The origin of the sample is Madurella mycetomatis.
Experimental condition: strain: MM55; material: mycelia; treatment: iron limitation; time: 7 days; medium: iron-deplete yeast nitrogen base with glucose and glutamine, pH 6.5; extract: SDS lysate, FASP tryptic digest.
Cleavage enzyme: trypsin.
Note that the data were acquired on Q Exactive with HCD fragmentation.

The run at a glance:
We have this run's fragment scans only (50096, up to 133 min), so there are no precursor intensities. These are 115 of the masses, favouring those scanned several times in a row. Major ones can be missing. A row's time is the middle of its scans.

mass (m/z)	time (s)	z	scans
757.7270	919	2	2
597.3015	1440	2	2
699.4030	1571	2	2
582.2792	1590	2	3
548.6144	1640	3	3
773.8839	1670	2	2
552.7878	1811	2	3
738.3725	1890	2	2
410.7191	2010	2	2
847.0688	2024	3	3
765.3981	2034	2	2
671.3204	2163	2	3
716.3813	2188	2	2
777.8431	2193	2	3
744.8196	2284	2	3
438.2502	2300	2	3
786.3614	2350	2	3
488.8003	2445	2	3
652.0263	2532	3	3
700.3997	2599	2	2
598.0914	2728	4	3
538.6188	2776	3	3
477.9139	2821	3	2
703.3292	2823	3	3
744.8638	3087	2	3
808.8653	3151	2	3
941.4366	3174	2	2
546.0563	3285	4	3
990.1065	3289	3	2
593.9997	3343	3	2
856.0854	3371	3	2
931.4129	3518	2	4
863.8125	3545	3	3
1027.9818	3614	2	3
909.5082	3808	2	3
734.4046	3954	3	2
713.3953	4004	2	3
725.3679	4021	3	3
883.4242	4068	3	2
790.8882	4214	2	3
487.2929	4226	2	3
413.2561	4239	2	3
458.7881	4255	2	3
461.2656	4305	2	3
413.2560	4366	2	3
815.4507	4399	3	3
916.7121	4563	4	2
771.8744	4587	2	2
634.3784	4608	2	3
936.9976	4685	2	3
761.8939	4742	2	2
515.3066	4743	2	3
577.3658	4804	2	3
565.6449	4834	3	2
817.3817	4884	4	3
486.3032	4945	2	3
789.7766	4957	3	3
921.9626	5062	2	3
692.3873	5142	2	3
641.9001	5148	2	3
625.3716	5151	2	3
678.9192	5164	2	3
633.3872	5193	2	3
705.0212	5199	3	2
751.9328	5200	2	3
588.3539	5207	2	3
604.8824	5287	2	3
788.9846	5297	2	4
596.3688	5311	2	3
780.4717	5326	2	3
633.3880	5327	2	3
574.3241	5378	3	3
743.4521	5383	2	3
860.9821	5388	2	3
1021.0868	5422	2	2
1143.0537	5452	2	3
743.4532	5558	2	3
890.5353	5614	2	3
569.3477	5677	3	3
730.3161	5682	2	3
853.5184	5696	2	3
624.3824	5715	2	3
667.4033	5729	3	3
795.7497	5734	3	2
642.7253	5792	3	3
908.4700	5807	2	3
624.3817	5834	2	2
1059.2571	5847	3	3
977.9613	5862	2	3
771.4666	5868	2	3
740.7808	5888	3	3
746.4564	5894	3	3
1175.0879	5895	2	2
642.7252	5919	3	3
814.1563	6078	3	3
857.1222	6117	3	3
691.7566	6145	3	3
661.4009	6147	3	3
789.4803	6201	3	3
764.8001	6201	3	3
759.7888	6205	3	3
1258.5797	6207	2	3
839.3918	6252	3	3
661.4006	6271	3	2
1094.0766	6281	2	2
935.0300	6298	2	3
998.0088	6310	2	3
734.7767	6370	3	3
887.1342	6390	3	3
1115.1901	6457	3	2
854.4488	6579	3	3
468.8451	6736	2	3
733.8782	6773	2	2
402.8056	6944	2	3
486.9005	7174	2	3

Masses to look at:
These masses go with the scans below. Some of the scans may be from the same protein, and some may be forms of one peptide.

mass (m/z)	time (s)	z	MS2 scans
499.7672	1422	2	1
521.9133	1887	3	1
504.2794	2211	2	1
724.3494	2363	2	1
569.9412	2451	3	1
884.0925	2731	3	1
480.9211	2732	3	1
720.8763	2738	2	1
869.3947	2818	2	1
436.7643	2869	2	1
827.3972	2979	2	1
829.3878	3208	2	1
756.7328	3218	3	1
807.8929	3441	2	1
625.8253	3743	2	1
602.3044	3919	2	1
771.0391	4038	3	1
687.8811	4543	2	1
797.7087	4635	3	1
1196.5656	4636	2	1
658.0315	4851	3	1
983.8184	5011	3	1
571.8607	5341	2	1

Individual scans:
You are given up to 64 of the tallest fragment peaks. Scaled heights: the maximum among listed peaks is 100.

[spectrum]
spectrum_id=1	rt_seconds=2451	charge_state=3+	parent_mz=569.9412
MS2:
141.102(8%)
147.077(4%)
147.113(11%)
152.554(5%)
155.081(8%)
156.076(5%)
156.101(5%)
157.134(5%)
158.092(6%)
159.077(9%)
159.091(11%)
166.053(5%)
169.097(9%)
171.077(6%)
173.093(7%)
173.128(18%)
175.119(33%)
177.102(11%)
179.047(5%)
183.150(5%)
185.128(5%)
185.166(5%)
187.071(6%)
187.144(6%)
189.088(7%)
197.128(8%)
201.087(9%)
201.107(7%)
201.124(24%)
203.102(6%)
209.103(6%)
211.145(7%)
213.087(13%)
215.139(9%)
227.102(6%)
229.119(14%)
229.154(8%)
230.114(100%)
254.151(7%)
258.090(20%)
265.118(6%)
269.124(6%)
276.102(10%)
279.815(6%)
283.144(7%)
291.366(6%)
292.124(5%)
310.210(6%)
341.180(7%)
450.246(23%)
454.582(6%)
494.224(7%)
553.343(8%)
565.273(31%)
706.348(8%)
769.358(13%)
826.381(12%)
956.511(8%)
Peptide call: LGLHADSSTGGFDFQR, probability 90%
Source protein: chitin synthase (MMYC01_202224, A0A175WDN4)
Peaks accounted for: 158.092 y1-NH3 | 175.119 y1 | 283.144 y4++ | 450.246 y3 | 565.273 y4 | 769.358 y6 | 826.381 y7

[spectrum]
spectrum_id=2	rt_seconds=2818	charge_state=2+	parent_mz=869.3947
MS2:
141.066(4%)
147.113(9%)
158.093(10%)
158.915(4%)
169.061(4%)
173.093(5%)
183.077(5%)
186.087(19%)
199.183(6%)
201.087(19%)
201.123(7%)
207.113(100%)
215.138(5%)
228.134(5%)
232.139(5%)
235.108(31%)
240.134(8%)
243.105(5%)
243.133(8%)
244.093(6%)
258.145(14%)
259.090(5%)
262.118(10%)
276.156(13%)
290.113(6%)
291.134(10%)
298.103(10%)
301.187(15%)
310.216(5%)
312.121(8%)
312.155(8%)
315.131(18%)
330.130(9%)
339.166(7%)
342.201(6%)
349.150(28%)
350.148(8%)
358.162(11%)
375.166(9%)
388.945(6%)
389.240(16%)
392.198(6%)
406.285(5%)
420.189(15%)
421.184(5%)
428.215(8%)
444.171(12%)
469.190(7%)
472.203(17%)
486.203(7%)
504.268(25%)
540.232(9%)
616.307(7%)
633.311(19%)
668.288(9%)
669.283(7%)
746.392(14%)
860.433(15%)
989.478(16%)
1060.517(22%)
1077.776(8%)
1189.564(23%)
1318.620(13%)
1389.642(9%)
Peptide call: SFNAEEAENLEDIEK, probability 99%
Source protein: Protein PBDC1 (MMYC01_208457, A0A175VSW5)
Peaks accounted for: 147.113 y1 | 158.093 internal NA-CO | 173.093 internal AE-CO | 183.077 internal AE-H2O | 186.087 internal NA | 201.087 internal AE | 207.113 a2 | 215.138 internal LE-CO | 228.134 internal NL | 235.108 b2 | 243.133 internal LE | 244.093 internal EN | 258.145 y2-H2O | 262.118 internal FN | 276.156 y2 | 312.121 internal AEE-H2O | 315.131 internal NAE | 330.130 internal AEE | 349.150 b3 | 358.162 internal LED | 389.240 y3 | 420.189 b4 | 428.215 internal AENL | 444.171 internal NAEE | 472.203 internal NLED | 504.268 y4 | 633.311 y5 | 746.392 y6 | 860.433 y7 | 989.478 y8 | 1060.517 y9 | 1189.564 y10 | 1318.620 y11 | 1389.642 y12

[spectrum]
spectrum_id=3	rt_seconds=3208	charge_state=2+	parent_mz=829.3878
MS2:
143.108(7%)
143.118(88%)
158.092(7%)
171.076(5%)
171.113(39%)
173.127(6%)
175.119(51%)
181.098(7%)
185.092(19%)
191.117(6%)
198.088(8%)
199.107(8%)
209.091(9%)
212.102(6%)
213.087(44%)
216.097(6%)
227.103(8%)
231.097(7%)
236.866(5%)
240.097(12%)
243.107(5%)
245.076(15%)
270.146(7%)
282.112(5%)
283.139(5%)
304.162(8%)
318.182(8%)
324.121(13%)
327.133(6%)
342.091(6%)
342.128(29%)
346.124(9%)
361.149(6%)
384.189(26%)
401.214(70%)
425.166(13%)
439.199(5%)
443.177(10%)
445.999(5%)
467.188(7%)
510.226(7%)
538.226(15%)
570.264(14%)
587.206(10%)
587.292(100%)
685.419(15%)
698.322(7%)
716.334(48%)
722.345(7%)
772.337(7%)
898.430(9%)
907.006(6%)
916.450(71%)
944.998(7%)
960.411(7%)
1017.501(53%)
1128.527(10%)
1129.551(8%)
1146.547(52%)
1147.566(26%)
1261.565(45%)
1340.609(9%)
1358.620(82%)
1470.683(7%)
Peptide call: GIEPDETSLEWPER, probability 99%
Source protein: Ubiquitin thioesterase OTU (MMYC01_208612, A0A175VU19)
Peaks accounted for: 143.118 a2 | 158.092 y1-NH3 | 171.113 b2 | 175.119 y1 | 185.092 internal PD-CO | 199.107 internal EP-CO | 209.091 internal EP-H2O | 213.087 internal PD | 227.103 internal EP | 231.097 internal ET | 245.076 internal DE | 304.162 y2 | 324.121 internal EPD-H2O | 342.128 internal EPD | 346.124 internal DET | 384.189 y3-NH3 | 401.214 y3 | 443.177 internal PDET | 570.264 y4-NH3 | 587.292 y4 | 698.322 y5-H2O | 716.334 y5 | 916.450 y7 | 1017.501 y8 | 1128.527 y9-H2O | 1146.547 y9 | 1261.565 y10 | 1340.609 y11-H2O | 1358.620 y11

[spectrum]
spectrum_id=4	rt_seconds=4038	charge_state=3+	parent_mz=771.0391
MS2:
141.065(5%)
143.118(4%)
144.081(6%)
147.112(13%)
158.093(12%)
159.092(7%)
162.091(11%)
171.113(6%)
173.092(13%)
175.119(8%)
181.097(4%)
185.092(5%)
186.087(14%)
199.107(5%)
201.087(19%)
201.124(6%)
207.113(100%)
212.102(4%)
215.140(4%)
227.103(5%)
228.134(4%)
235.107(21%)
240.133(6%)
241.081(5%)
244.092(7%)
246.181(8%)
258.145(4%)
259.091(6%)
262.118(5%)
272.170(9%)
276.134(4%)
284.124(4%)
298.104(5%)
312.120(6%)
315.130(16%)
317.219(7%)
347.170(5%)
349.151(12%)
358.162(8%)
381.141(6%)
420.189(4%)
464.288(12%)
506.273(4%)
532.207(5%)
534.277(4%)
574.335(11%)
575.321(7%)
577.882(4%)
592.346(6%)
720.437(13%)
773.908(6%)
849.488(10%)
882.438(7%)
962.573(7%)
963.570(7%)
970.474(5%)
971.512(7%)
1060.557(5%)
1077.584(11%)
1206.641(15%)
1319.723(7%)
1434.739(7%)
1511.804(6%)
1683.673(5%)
Against scan 2, the neutral mass is about 573.32 Da heavier. The peaks in common include that scan's b2, b3, b4 and y1. Shifted by that mass: scan 2's y2 to 849.488 (y7 here), y3 to 962.573 (y8 here), y4 to 1077.584 (y9 here), y5 to 1206.641 (y10 here), y6 to 1319.723 (y11 here).
Peptide call: SFNAEEAENLEDIEKQFAVK, probability 99%
Source protein: Protein PBDC1 (MMYC01_208457, A0A175VSW5)
Peaks accounted for: 143.118 internal AV-CO | 147.112 y1 | 158.093 internal NA-CO | 171.113 internal AV | 173.092 internal AE-CO | 186.087 internal NA | 201.087 internal AE | 207.113 a2 | 228.134 internal NL | 235.107 b2 | 240.133 internal EK-H2O | 241.081 internal EE-H2O | 244.092 internal EN | 246.181 y2 | 258.145 internal EK | 259.091 internal EE | 262.118 internal FN | 276.134 internal QF | 315.130 internal NAE | 317.219 y3 | 347.170 internal QFA | 349.151 b3 | 358.162 internal LED | 420.189 b4 | 464.288 y4 | 532.207 b5-NH3 | 575.321 y5-NH3 | 592.346 y5 | 720.437 y6 | 849.488 y7 | 962.573 y8 | 963.570 y8 iso1 | 1060.557 y9-NH3 | 1077.584 y9 | 1206.641 y10 | 1319.723 y11

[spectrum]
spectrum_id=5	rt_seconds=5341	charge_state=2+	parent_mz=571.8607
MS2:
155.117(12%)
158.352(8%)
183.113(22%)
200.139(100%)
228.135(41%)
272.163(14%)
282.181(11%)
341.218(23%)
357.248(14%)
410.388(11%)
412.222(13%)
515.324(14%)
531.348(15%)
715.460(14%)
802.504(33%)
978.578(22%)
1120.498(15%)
Peptide call: NLISALTGLLK, probability 90%
Source protein: chitin synthase (MMYC01_202224, A0A175WDN4)
Peaks accounted for: 200.139 a2 | 228.135 b2 | 341.218 b3 | 531.348 y5 | 715.460 y7 | 802.504 y8

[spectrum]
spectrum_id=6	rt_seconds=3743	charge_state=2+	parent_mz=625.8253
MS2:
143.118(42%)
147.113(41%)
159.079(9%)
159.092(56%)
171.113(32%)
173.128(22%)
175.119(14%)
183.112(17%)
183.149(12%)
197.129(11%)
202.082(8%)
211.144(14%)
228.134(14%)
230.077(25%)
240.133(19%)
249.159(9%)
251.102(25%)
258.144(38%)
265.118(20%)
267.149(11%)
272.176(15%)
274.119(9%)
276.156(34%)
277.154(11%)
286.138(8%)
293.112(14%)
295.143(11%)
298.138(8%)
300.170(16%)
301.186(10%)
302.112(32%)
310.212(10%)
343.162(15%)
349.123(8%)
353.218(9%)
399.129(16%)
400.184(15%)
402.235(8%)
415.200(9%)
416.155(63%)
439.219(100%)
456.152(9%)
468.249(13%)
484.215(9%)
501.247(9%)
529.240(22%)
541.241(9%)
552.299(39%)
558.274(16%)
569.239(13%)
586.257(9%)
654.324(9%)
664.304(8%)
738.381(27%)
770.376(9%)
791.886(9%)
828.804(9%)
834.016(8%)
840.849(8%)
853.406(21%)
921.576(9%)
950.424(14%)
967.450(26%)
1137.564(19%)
Peptide call: LGLNDWIYEK, probability 99%
Source protein: Protein PBDC1 (MMYC01_208457, A0A175VSW5)
Peaks accounted for: 143.118 a2 | 147.113 y1 | 159.092 Imm-W | 171.113 b2 | 202.082 internal ND-CO | 228.134 internal LN | 230.077 internal ND | 249.159 internal IY-CO | 258.144 y2-H2O | 265.118 internal YE-CO | 272.176 internal WI-CO | 274.119 internal DW-CO | 276.156 y2 | 277.154 internal IY | 293.112 internal YE | 300.170 internal WI | 302.112 internal DW | 343.162 internal LND | 400.184 internal GLND | 415.200 internal DWI | 416.155 internal NDW | 439.219 y3 | 529.240 internal LNDW | 552.299 y4 | 738.381 y5 | 853.406 y6 | 950.424 y7-NH3 | 967.450 y7 | 1137.564 y9

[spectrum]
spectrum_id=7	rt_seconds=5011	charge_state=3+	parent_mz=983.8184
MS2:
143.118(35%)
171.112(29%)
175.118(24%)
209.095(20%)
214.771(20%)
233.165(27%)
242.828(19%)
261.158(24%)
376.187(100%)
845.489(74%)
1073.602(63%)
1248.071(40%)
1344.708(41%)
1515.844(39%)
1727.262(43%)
Peptide call: GIFDDGQGINAEMKQDGVEVAAAASSVLR via the M+1 peak, probability 60%; or something unlisted, probability 40%
Source protein: chitin synthase (MMYC01_202224, A0A175WDN4), if the peptide is right
Peaks accounted for: 143.118 a2 | 171.112 b2 | 175.118 y1 | 233.165 internal IF-CO | 261.158 internal IF | 376.187 internal IFD | 845.489 y9 | 1073.602 y11 | 1344.708 y14

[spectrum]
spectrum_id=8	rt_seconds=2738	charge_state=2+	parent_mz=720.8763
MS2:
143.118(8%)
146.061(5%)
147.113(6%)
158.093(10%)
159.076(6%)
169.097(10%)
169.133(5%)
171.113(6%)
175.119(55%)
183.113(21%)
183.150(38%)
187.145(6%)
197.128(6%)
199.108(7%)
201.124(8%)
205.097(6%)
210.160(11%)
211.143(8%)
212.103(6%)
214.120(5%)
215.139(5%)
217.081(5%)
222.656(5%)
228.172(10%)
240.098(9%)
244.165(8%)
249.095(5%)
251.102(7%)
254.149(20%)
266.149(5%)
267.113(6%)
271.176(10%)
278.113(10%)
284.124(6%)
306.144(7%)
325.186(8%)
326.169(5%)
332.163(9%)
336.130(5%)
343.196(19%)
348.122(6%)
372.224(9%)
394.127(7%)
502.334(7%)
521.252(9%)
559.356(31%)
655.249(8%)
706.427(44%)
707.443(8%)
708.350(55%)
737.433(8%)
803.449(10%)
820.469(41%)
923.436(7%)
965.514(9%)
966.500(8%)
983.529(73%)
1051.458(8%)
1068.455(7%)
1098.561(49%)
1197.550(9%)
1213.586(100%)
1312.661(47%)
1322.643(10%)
Peptide call: KVDDYNFGTILR, probability 99%
Source protein: Protein PBDC1 (MMYC01_208457, A0A175VSW5)
Peaks accounted for: 158.093 y1-NH3 | 159.076 internal GT | 175.119 y1 | 187.145 internal TI-CO | 197.128 internal TI-H2O | 205.097 internal FG | 210.160 b2-H2O | 211.143 b2-NH3 | 215.139 internal TI | 228.172 b2 | 271.176 y2-NH3 | 278.113 internal YN | 306.144 internal FGT | 325.186 b3-H2O | 326.169 b3-NH3 | 343.196 b3 | 394.127 internal DDY | 502.334 y4 | 559.356 y5 | 706.427 y6 | 803.449 y7-NH3 | 820.469 y7 | 965.514 y8-H2O | 966.500 y8-NH3 | 983.529 y8 | 1098.561 y9 | 1213.586 y10 | 1312.661 y11

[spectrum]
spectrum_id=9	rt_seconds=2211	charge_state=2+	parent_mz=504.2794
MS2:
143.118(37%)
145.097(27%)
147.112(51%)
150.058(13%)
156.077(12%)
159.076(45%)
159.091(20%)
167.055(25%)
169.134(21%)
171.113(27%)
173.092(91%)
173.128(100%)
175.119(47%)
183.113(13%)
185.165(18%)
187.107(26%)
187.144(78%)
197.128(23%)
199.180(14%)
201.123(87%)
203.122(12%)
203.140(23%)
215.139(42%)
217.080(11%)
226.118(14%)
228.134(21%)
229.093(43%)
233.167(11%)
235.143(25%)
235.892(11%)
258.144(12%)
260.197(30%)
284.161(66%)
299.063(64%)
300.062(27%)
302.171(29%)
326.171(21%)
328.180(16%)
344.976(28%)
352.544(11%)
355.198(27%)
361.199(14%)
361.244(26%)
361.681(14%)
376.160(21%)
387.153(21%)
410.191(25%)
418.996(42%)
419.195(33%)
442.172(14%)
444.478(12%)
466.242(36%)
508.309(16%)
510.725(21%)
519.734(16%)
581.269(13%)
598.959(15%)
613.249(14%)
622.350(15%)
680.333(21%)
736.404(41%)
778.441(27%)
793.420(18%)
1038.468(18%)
Peptide call: TGLNNFTLK, probability 90%
Source protein: Ubiquitin thioesterase OTU (MMYC01_208612, A0A175VU19)
Peaks accounted for: 147.112 y1 | 159.076 b2 | 260.197 y2 | 361.244 y3 | 508.309 y4 | 622.350 y5 | 736.404 y6
Probably co-isolated: TLLVDYGAR (2+), giving 175.119 y1 | 215.139 b2 | 466.242 y4 | 581.269 y5 | 680.333 y6 | 793.420 y7

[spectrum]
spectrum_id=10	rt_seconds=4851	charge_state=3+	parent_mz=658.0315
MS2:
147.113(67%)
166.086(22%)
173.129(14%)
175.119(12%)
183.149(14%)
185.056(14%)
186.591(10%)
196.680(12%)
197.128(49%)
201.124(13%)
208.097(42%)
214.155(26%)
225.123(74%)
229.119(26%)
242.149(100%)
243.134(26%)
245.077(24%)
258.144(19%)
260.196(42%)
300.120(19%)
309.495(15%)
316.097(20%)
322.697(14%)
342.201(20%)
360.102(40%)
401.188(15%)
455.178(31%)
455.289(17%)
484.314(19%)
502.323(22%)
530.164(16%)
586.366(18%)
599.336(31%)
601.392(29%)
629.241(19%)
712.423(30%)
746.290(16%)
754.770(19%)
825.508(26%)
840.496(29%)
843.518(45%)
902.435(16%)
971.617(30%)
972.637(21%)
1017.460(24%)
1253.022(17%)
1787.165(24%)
Peptide call: IQIDDESTVKELVELIK, probability 99%
Source protein: Ubiquitin thioesterase OTU (MMYC01_208612, A0A175VU19)
Peaks accounted for: 147.113 y1 | 214.155 a2 | 225.123 b2-NH3 | 242.149 b2 | 260.196 y2 | 342.201 internal ELV | 360.102 internal DDE | 455.289 internal LVEL | 484.314 y4-H2O | 502.323 y4 | 586.366 y10++ | 601.392 y5 | 825.508 y7-H2O | 843.518 y7 | 971.617 y8

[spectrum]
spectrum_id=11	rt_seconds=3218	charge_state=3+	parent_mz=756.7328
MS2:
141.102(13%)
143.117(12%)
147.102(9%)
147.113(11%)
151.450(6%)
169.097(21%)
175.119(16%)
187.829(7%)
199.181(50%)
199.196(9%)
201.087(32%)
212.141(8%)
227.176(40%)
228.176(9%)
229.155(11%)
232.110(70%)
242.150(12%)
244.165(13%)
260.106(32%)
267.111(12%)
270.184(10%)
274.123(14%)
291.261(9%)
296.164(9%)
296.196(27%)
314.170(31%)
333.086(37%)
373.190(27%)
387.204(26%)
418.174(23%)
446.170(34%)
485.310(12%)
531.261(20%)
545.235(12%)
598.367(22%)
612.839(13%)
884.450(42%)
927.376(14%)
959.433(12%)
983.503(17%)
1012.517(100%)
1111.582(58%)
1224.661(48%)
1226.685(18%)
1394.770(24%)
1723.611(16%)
Peptide call: LIC(cam)VIC(cam)DGIIVGAGNDRPTPK, probability 99%
Source protein: chitin synthase (MMYC01_202224, A0A175WDN4)
Peaks accounted for: 147.113 y1 | 199.181 a2 | 227.176 b2 | 232.110 internal C(cam)V-CO | 244.165 y2 | 260.106 internal C(cam)V | 274.123 internal IC(cam) | 333.086 internal C(cam)DG | 373.190 internal IC(cam)V | 387.204 b3 | 446.170 internal IC(cam)DG | 598.367 y5 | 612.839 y12++ | 884.450 y8 | 1012.517 y10 | 1111.582 y11 | 1224.661 y12 | 1394.770 y14

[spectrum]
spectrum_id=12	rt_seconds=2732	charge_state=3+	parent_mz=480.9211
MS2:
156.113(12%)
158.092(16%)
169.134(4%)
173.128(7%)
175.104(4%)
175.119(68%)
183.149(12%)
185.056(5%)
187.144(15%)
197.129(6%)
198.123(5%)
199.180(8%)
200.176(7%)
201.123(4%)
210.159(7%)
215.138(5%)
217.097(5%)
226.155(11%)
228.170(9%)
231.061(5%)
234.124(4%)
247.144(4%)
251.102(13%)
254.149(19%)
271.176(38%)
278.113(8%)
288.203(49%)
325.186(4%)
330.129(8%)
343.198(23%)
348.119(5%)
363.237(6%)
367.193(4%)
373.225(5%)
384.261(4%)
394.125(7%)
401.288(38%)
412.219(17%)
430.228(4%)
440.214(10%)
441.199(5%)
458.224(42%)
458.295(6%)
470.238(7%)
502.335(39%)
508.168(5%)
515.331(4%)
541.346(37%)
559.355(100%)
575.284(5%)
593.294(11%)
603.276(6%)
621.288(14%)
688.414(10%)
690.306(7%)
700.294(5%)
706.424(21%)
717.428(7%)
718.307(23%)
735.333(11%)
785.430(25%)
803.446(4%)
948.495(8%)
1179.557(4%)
The same neutral mass as scan 8, in a different charge state and at about the same time. The peaks in common include that scan's b2, b3, y1, y4, y5 and y6.
Peptide call: KVDDYNFGTILR, probability 99%
Source protein: Protein PBDC1 (MMYC01_208457, A0A175VSW5)
Peaks accounted for: 158.092 y1-NH3 | 175.119 y1 | 187.144 internal TI-CO | 197.129 internal TI-H2O | 200.176 a2 | 210.159 b2-H2O | 215.138 internal TI | 228.170 b2 | 231.061 internal DD | 271.176 y2-NH3 | 278.113 internal YN | 288.203 y2 | 325.186 b3-H2O | 330.129 internal VDD | 343.198 b3 | 384.261 y3-NH3 | 394.125 internal DDY | 401.288 y3 | 430.228 a4 | 440.214 b4-H2O | 441.199 b4-NH3 | 458.224 b4 | 502.335 y4 | 508.168 internal DDYN | 541.346 y5-H2O | 559.355 y5 | 593.294 a5 | 603.276 b5-H2O | 621.288 b5 | 688.414 y6-H2O | 706.424 y6 | 718.307 b6-NH3 | 735.333 b6 | 803.446 y7-NH3

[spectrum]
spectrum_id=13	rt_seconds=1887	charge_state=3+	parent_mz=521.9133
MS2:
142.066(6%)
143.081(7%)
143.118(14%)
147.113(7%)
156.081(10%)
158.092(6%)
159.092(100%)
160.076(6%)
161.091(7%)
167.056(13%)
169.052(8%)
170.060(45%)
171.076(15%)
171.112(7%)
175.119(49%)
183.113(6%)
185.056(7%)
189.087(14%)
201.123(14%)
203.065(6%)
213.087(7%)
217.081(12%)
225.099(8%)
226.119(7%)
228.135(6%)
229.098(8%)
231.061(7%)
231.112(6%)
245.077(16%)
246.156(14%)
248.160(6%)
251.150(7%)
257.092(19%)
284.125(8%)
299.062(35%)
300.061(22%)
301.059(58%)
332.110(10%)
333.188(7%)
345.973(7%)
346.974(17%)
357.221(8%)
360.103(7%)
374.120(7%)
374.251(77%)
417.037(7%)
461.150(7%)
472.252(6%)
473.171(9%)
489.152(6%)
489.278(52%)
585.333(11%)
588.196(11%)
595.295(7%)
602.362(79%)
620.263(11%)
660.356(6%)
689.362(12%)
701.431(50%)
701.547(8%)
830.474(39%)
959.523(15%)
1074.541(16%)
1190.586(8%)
Peptide call: WSTDDEEVLDKAR, probability 99%
Source protein: Ubiquitin thioesterase OTU (MMYC01_208612, A0A175VU19)
Peaks accounted for: 158.092 y1-NH3 | 159.092 Imm-W | 161.091 internal ST-CO | 171.076 internal ST-H2O | 175.119 y1 | 189.087 internal ST | 203.065 internal DD-CO | 217.081 internal TD | 231.061 internal DD | 245.077 internal DE | 246.156 y2 | 332.110 internal TDD | 357.221 y3-NH3 | 360.103 internal DDE | 374.120 internal DEE | 374.251 y3 | 461.150 internal TDDE | 472.252 y4-NH3 | 489.278 y4 | 585.333 y5-NH3 | 595.295 y10++ | 602.362 y5 | 701.431 y6 | 830.474 y7 | 959.523 y8 | 1074.541 y9

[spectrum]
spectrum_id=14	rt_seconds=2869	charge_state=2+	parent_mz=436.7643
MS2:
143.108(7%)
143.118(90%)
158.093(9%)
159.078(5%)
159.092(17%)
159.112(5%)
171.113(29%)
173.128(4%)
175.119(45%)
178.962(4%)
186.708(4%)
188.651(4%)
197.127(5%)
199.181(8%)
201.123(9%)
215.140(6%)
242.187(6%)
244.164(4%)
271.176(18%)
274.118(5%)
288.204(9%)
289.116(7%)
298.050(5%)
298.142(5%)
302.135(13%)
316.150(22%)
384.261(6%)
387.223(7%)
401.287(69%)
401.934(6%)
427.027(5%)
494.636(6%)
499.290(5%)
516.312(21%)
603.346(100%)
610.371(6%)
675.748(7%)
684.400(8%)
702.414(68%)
Peptide call: GLVSDLIR, probability 99%
Source protein: Metal resistance protein YCF1 (MMYC01_204969, A0A175W521)
Peaks accounted for: 143.118 a2 | 158.093 y1-NH3 | 171.113 b2 | 175.119 y1 | 242.187 a3 | 271.176 y2-NH3 | 288.204 y2 | 302.135 internal VSD | 316.150 internal SDL | 384.261 y3-NH3 | 401.287 y3 | 499.290 y4-NH3 | 516.312 y4 | 603.346 y5 | 684.400 y6-H2O | 702.414 y6

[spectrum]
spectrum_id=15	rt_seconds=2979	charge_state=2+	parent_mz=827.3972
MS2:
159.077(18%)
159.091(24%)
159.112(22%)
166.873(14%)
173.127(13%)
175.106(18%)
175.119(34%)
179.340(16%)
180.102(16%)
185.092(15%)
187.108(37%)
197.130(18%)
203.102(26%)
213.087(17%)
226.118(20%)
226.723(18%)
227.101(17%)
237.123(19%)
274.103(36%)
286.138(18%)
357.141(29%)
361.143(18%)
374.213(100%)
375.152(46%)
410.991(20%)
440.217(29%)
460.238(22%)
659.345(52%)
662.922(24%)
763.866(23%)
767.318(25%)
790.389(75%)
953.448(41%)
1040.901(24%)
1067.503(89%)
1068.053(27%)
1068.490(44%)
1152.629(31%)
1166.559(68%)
Peptide call: TTGDIVNYMAVDAQR, probability 99%
Source protein: Metal resistance protein YCF1 (MMYC01_204969, A0A175W521)
Peaks accounted for: 159.077 internal TG | 175.106 a2 | 175.119 y1 | 185.092 b2-H2O | 203.102 b2 | 274.103 internal TGD | 286.138 internal GDI | 357.141 b4-H2O | 374.213 y3 | 375.152 b4 | 659.345 y6 | 790.389 y7 | 953.448 y8 | 1067.503 y9 | 1166.559 y10

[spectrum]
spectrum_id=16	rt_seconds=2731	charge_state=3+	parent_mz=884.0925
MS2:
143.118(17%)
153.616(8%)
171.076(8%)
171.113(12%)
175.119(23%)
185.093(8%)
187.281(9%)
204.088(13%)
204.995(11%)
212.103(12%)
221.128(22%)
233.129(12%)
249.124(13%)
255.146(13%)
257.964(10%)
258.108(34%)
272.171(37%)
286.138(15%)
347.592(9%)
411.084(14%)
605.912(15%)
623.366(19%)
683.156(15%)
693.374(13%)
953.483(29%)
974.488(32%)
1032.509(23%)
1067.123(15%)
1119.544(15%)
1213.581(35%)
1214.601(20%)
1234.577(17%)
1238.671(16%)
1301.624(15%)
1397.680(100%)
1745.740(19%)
Peptide call: SSTFAGGSGIGGATTPSPYSENPLTHR via the M+1 peak, probability 60%; or something unlisted, probability 40%
Source protein: chitin synthase (MMYC01_202224, A0A175WDN4), if the peptide is right
Peaks accounted for: 175.119 y1 | 255.146 y4-NH3++ | 258.108 b3-H2O | 286.138 internal TPS | 623.366 y5 | 953.483 y8 | 1213.581 y10 | 1234.577 b15-H2O | 1397.680 y12

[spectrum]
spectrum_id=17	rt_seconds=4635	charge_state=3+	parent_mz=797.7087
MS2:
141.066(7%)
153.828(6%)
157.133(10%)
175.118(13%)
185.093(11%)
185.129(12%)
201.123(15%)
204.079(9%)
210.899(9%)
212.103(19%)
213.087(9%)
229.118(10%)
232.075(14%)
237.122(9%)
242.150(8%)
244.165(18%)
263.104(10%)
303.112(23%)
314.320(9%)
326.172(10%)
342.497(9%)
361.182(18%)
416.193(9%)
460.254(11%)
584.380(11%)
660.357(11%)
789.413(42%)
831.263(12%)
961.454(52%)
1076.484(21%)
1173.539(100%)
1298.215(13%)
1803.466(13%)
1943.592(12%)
Peptide call: AC(cam)ALLDDFAQLPDGDETVVGER, probability 99%
Source protein: Metal resistance protein YCF1 (MMYC01_204969, A0A175W521)
Peaks accounted for: 157.133 internal AL-CO | 175.118 y1 | 185.093 internal PD-CO | 185.129 internal AL | 201.123 internal TV | 204.079 a2 | 213.087 internal PD | 229.118 internal LD | 232.075 b2 | 242.150 internal QL | 263.104 internal DF | 303.112 b3 | 326.172 internal LPD | 361.182 y3 | 416.193 b4 | 460.254 y4 | 660.357 y6 | 789.413 y7 | 961.454 y9 | 1076.484 y10 | 1173.539 y11

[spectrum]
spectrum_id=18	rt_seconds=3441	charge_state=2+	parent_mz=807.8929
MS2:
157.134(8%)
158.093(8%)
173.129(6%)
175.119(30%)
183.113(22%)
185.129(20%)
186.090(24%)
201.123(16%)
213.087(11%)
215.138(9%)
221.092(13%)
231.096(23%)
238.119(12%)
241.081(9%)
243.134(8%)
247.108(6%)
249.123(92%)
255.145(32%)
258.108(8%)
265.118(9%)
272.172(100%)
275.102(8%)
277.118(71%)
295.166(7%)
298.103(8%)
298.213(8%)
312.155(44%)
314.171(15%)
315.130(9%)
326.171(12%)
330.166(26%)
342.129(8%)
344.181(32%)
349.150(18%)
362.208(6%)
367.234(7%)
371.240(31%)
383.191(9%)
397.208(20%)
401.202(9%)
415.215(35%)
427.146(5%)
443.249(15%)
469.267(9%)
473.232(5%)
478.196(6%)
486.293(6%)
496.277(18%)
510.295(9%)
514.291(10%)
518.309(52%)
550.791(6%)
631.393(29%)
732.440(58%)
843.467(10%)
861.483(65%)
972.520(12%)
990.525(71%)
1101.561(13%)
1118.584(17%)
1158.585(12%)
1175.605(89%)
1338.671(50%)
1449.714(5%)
Peptide call: FEYGQEETIFVPR, probability 99%
Source protein: Protein PBDC1 (MMYC01_208457, A0A175VSW5)
Peaks accounted for: 158.093 y1-NH3 | 175.119 y1 | 213.087 internal ET-H2O | 215.138 internal TI | 221.092 internal YG | 231.096 internal ET | 249.123 a2 | 255.145 y2-NH3 | 258.108 internal QE | 272.172 y2 | 277.118 b2 | 315.130 internal GQE | 326.171 internal ETI-H2O | 344.181 internal ETI | 349.150 internal YGQ | 362.208 internal TIF | 371.240 y3 | 478.196 internal EYGQ | 518.309 y4 | 550.791 y9-H2O++ | 631.393 y5 | 732.440 y6 | 843.467 y7-H2O | 861.483 y7 | 972.520 y8-H2O | 990.525 y8 | 1101.561 y9-NH3 | 1118.584 y9 | 1158.585 y10-NH3 | 1175.605 y10 | 1338.671 y11 | 1449.714 y12-H2O

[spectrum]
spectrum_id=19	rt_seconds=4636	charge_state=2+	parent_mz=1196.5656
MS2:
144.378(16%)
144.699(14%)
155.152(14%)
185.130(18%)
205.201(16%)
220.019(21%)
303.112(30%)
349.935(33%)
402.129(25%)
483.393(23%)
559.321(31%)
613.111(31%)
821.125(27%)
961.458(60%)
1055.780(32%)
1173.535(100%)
Peptide call: AC(cam)ALLDDFAQLPDGDETVVGER via the M+1 peak, probability 60%; or something unlisted, probability 40%
Source protein: Metal resistance protein YCF1 (MMYC01_204969, A0A175W521), if the peptide is right
Peaks accounted for: 185.130 internal AL | 303.112 b3 | 559.321 y5 | 961.458 y9 | 1173.535 y11

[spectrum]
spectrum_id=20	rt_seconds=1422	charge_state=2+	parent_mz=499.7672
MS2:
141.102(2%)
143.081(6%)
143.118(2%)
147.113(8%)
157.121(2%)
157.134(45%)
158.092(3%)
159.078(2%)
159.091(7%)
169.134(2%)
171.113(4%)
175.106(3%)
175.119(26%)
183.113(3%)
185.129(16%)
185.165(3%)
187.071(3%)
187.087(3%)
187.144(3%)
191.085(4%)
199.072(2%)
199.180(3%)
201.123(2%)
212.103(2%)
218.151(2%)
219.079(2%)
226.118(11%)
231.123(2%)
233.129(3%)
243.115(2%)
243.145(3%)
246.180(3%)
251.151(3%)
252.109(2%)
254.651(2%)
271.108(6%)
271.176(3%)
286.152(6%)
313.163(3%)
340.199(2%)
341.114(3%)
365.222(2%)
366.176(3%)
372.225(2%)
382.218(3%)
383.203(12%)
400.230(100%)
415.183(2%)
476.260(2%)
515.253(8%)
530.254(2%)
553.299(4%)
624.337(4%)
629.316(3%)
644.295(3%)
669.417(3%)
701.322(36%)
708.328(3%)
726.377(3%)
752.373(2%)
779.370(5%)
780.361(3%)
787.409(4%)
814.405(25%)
Peptide call: AILGEDPQR, probability 99%
Source protein: Ubiquitin thioesterase OTU (MMYC01_208612, A0A175VU19)
Peaks accounted for: 143.118 internal LG-CO | 157.134 a2 | 158.092 y1-NH3 | 159.078 internal GE-CO | 171.113 internal LG | 175.119 y1 | 185.129 b2 | 187.071 internal GE | 226.118 internal PQ | 286.152 y2-NH3 | 382.218 y3-H2O | 383.203 y3-NH3 | 400.230 y3 | 415.183 internal LGED | 515.253 y4 | 644.295 y5 | 701.322 y6 | 814.405 y7

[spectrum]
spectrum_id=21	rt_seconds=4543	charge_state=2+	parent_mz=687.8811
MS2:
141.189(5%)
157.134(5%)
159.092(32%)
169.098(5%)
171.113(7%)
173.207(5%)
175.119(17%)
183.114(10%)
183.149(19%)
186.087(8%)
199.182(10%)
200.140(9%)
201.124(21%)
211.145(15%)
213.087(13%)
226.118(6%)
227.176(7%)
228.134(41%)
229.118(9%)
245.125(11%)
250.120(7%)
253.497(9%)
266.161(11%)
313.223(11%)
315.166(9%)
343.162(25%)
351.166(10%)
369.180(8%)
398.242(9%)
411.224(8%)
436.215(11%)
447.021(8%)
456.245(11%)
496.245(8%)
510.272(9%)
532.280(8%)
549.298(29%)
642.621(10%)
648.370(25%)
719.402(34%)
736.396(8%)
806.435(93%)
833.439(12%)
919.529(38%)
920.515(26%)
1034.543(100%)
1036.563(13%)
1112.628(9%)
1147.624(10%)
Peptide call: GGLIDLSAVLSSSR, probability 99%
Source protein: chitin synthase (MMYC01_202224, A0A175WDN4)
Peaks accounted for: 171.113 internal GL | 175.119 y1 | 183.114 internal LS-H2O | 199.182 internal LI-CO | 200.140 a3 | 201.124 internal LS | 227.176 internal LI | 228.134 b3 | 229.118 internal ID | 245.125 y2-NH3 | 436.215 y4 | 456.245 b5 | 532.280 y5-NH3 | 549.298 y5 | 648.370 y6 | 719.402 y7 | 806.435 y8 | 919.529 y9 | 1034.543 y10 | 1147.624 y11

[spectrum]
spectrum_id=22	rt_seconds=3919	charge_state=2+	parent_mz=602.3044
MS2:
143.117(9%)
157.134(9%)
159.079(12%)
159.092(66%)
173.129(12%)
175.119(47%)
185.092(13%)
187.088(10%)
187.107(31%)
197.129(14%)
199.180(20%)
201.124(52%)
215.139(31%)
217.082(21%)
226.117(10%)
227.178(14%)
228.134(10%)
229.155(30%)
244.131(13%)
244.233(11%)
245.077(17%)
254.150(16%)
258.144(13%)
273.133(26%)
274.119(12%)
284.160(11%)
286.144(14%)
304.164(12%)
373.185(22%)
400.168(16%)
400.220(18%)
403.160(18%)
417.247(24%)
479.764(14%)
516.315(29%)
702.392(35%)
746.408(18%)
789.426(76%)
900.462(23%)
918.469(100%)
Peptide call: DGIESWVLER, probability 99%
Source protein: chitin synthase (MMYC01_202224, A0A175WDN4)
Peaks accounted for: 159.092 Imm-W | 175.119 y1 | 217.082 internal ES | 258.144 a3 | 274.119 internal SW | 304.164 y2 | 373.185 internal SWV | 400.220 y3-NH3 | 403.160 internal ESW | 417.247 y3 | 516.315 y4 | 702.392 y5 | 789.426 y6 | 918.469 y7

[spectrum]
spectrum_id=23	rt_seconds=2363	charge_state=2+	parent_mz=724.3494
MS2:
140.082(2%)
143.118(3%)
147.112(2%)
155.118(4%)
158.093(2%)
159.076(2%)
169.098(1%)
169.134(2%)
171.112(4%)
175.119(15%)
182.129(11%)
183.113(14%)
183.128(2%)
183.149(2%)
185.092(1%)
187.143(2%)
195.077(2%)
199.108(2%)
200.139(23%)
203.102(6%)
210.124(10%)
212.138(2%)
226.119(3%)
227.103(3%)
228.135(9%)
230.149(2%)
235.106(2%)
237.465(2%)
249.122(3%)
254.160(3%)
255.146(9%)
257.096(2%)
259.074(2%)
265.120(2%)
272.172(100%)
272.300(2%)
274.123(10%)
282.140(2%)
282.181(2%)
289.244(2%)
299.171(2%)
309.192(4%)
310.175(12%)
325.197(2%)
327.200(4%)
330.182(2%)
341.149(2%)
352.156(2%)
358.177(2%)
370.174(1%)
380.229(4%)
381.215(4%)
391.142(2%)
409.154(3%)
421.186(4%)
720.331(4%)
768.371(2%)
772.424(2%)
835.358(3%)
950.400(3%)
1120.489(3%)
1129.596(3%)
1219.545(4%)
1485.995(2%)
Peptide call: QVVAVDDEGFDPR via the M+1 peak, probability 99%
Source protein: chitin synthase (MMYC01_202224, A0A175WDN4)
Peaks accounted for: 143.118 internal VA-CO | 158.093 y1-NH3 | 171.112 internal VA | 175.119 y1 | 200.139 a2 | 210.124 b2-H2O | 228.135 b2 | 254.160 y2-H2O | 255.146 y2-NH3 | 272.172 y2 | 309.192 b3-H2O | 310.175 b3-NH3 | 327.200 b3 | 352.156 y6-NH3++ | 370.174 y3-NH3 | 380.229 b4-H2O | 381.215 b4-NH3 | 720.331 y6 | 835.358 y7 | 1120.489 y10

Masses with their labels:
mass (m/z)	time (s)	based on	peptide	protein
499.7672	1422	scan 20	AILGEDPQR	Ubiquitin thioesterase OTU (A0A175VU19)
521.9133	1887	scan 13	WSTDDEEVLDKAR	Ubiquitin thioesterase OTU (A0A175VU19)
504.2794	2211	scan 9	TGLNNFTLK	Ubiquitin thioesterase OTU (A0A175VU19)
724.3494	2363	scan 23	QVVAVDDEGFDPR via the M+1 peak	chitin synthase (A0A175WDN4)
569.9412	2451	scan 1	LGLHADSSTGGFDFQR	chitin synthase (A0A175WDN4)
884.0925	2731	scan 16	SSTFAGGSGIGGATTPSPYSENPLTHR via the M+1 peak (uncertain)	chitin synthase (A0A175WDN4), if the peptide is right
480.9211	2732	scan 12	KVDDYNFGTILR	Protein PBDC1 (A0A175VSW5)
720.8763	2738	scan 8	KVDDYNFGTILR	Protein PBDC1 (A0A175VSW5)
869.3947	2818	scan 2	SFNAEEAENLEDIEK	Protein PBDC1 (A0A175VSW5)
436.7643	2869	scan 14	GLVSDLIR	Metal resistance protein YCF1 (A0A175W521)
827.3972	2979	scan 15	TTGDIVNYMAVDAQR	Metal resistance protein YCF1 (A0A175W521)
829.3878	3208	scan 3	GIEPDETSLEWPER	Ubiquitin thioesterase OTU (A0A175VU19)
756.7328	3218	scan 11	LIC(cam)VIC(cam)DGIIVGAGNDRPTPK	chitin synthase (A0A175WDN4)
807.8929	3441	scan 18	FEYGQEETIFVPR	Protein PBDC1 (A0A175VSW5)
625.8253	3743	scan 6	LGLNDWIYEK	Protein PBDC1 (A0A175VSW5)
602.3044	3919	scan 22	DGIESWVLER	chitin synthase (A0A175WDN4)
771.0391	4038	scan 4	SFNAEEAENLEDIEKQFAVK	Protein PBDC1 (A0A175VSW5)
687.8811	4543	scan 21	GGLIDLSAVLSSSR	chitin synthase (A0A175WDN4)
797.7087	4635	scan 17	AC(cam)ALLDDFAQLPDGDETVVGER	Metal resistance protein YCF1 (A0A175W521)
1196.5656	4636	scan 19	AC(cam)ALLDDFAQLPDGDETVVGER via the M+1 peak (uncertain)	Metal resistance protein YCF1 (A0A175W521), if the peptide is right
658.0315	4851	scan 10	IQIDDESTVKELVELIK	Ubiquitin thioesterase OTU (A0A175VU19)
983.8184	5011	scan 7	GIFDDGQGINAEMKQDGVEVAAAASSVLR via the M+1 peak (uncertain)	chitin synthase (A0A175WDN4), if the peptide is right
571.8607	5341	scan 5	NLISALTGLLK	chitin synthase (A0A175WDN4)

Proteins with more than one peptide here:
- Scans 1, 5, 11, 21, 22 and 23: 6 peptides of chitin synthase (MMYC01_202224, A0A175WDN4). These scans cover residues 262-272, 476-489, 566-575, 1112-1132, 1540-1552 and 1729-1744 of its 1807 residues. Scans 7 and 16 may belong here too.
- Scans 2, 4, 6, 8, 12 and 18: 5 peptides of Protein PBDC1 (MMYC01_208457, A0A175VSW5). These scans cover residues 8-27, 70-81, 86-98 and 111-120 of its 133 residues.
- Scans 3, 9, 10, 13 and 20: 5 peptides of Ubiquitin thioesterase OTU (MMYC01_208612, A0A175VU19). These scans cover residues 16-32, 35-43, 102-115, 166-174 and 252-264 of its 317 residues.
- Scans 14, 15 and 17: 3 peptides of Metal resistance protein YCF1 (MMYC01_204969, A0A175W521). These scans cover residues 418-432, 743-764 and 860-867 of its 1569 residues. Scan 19 may belong here too.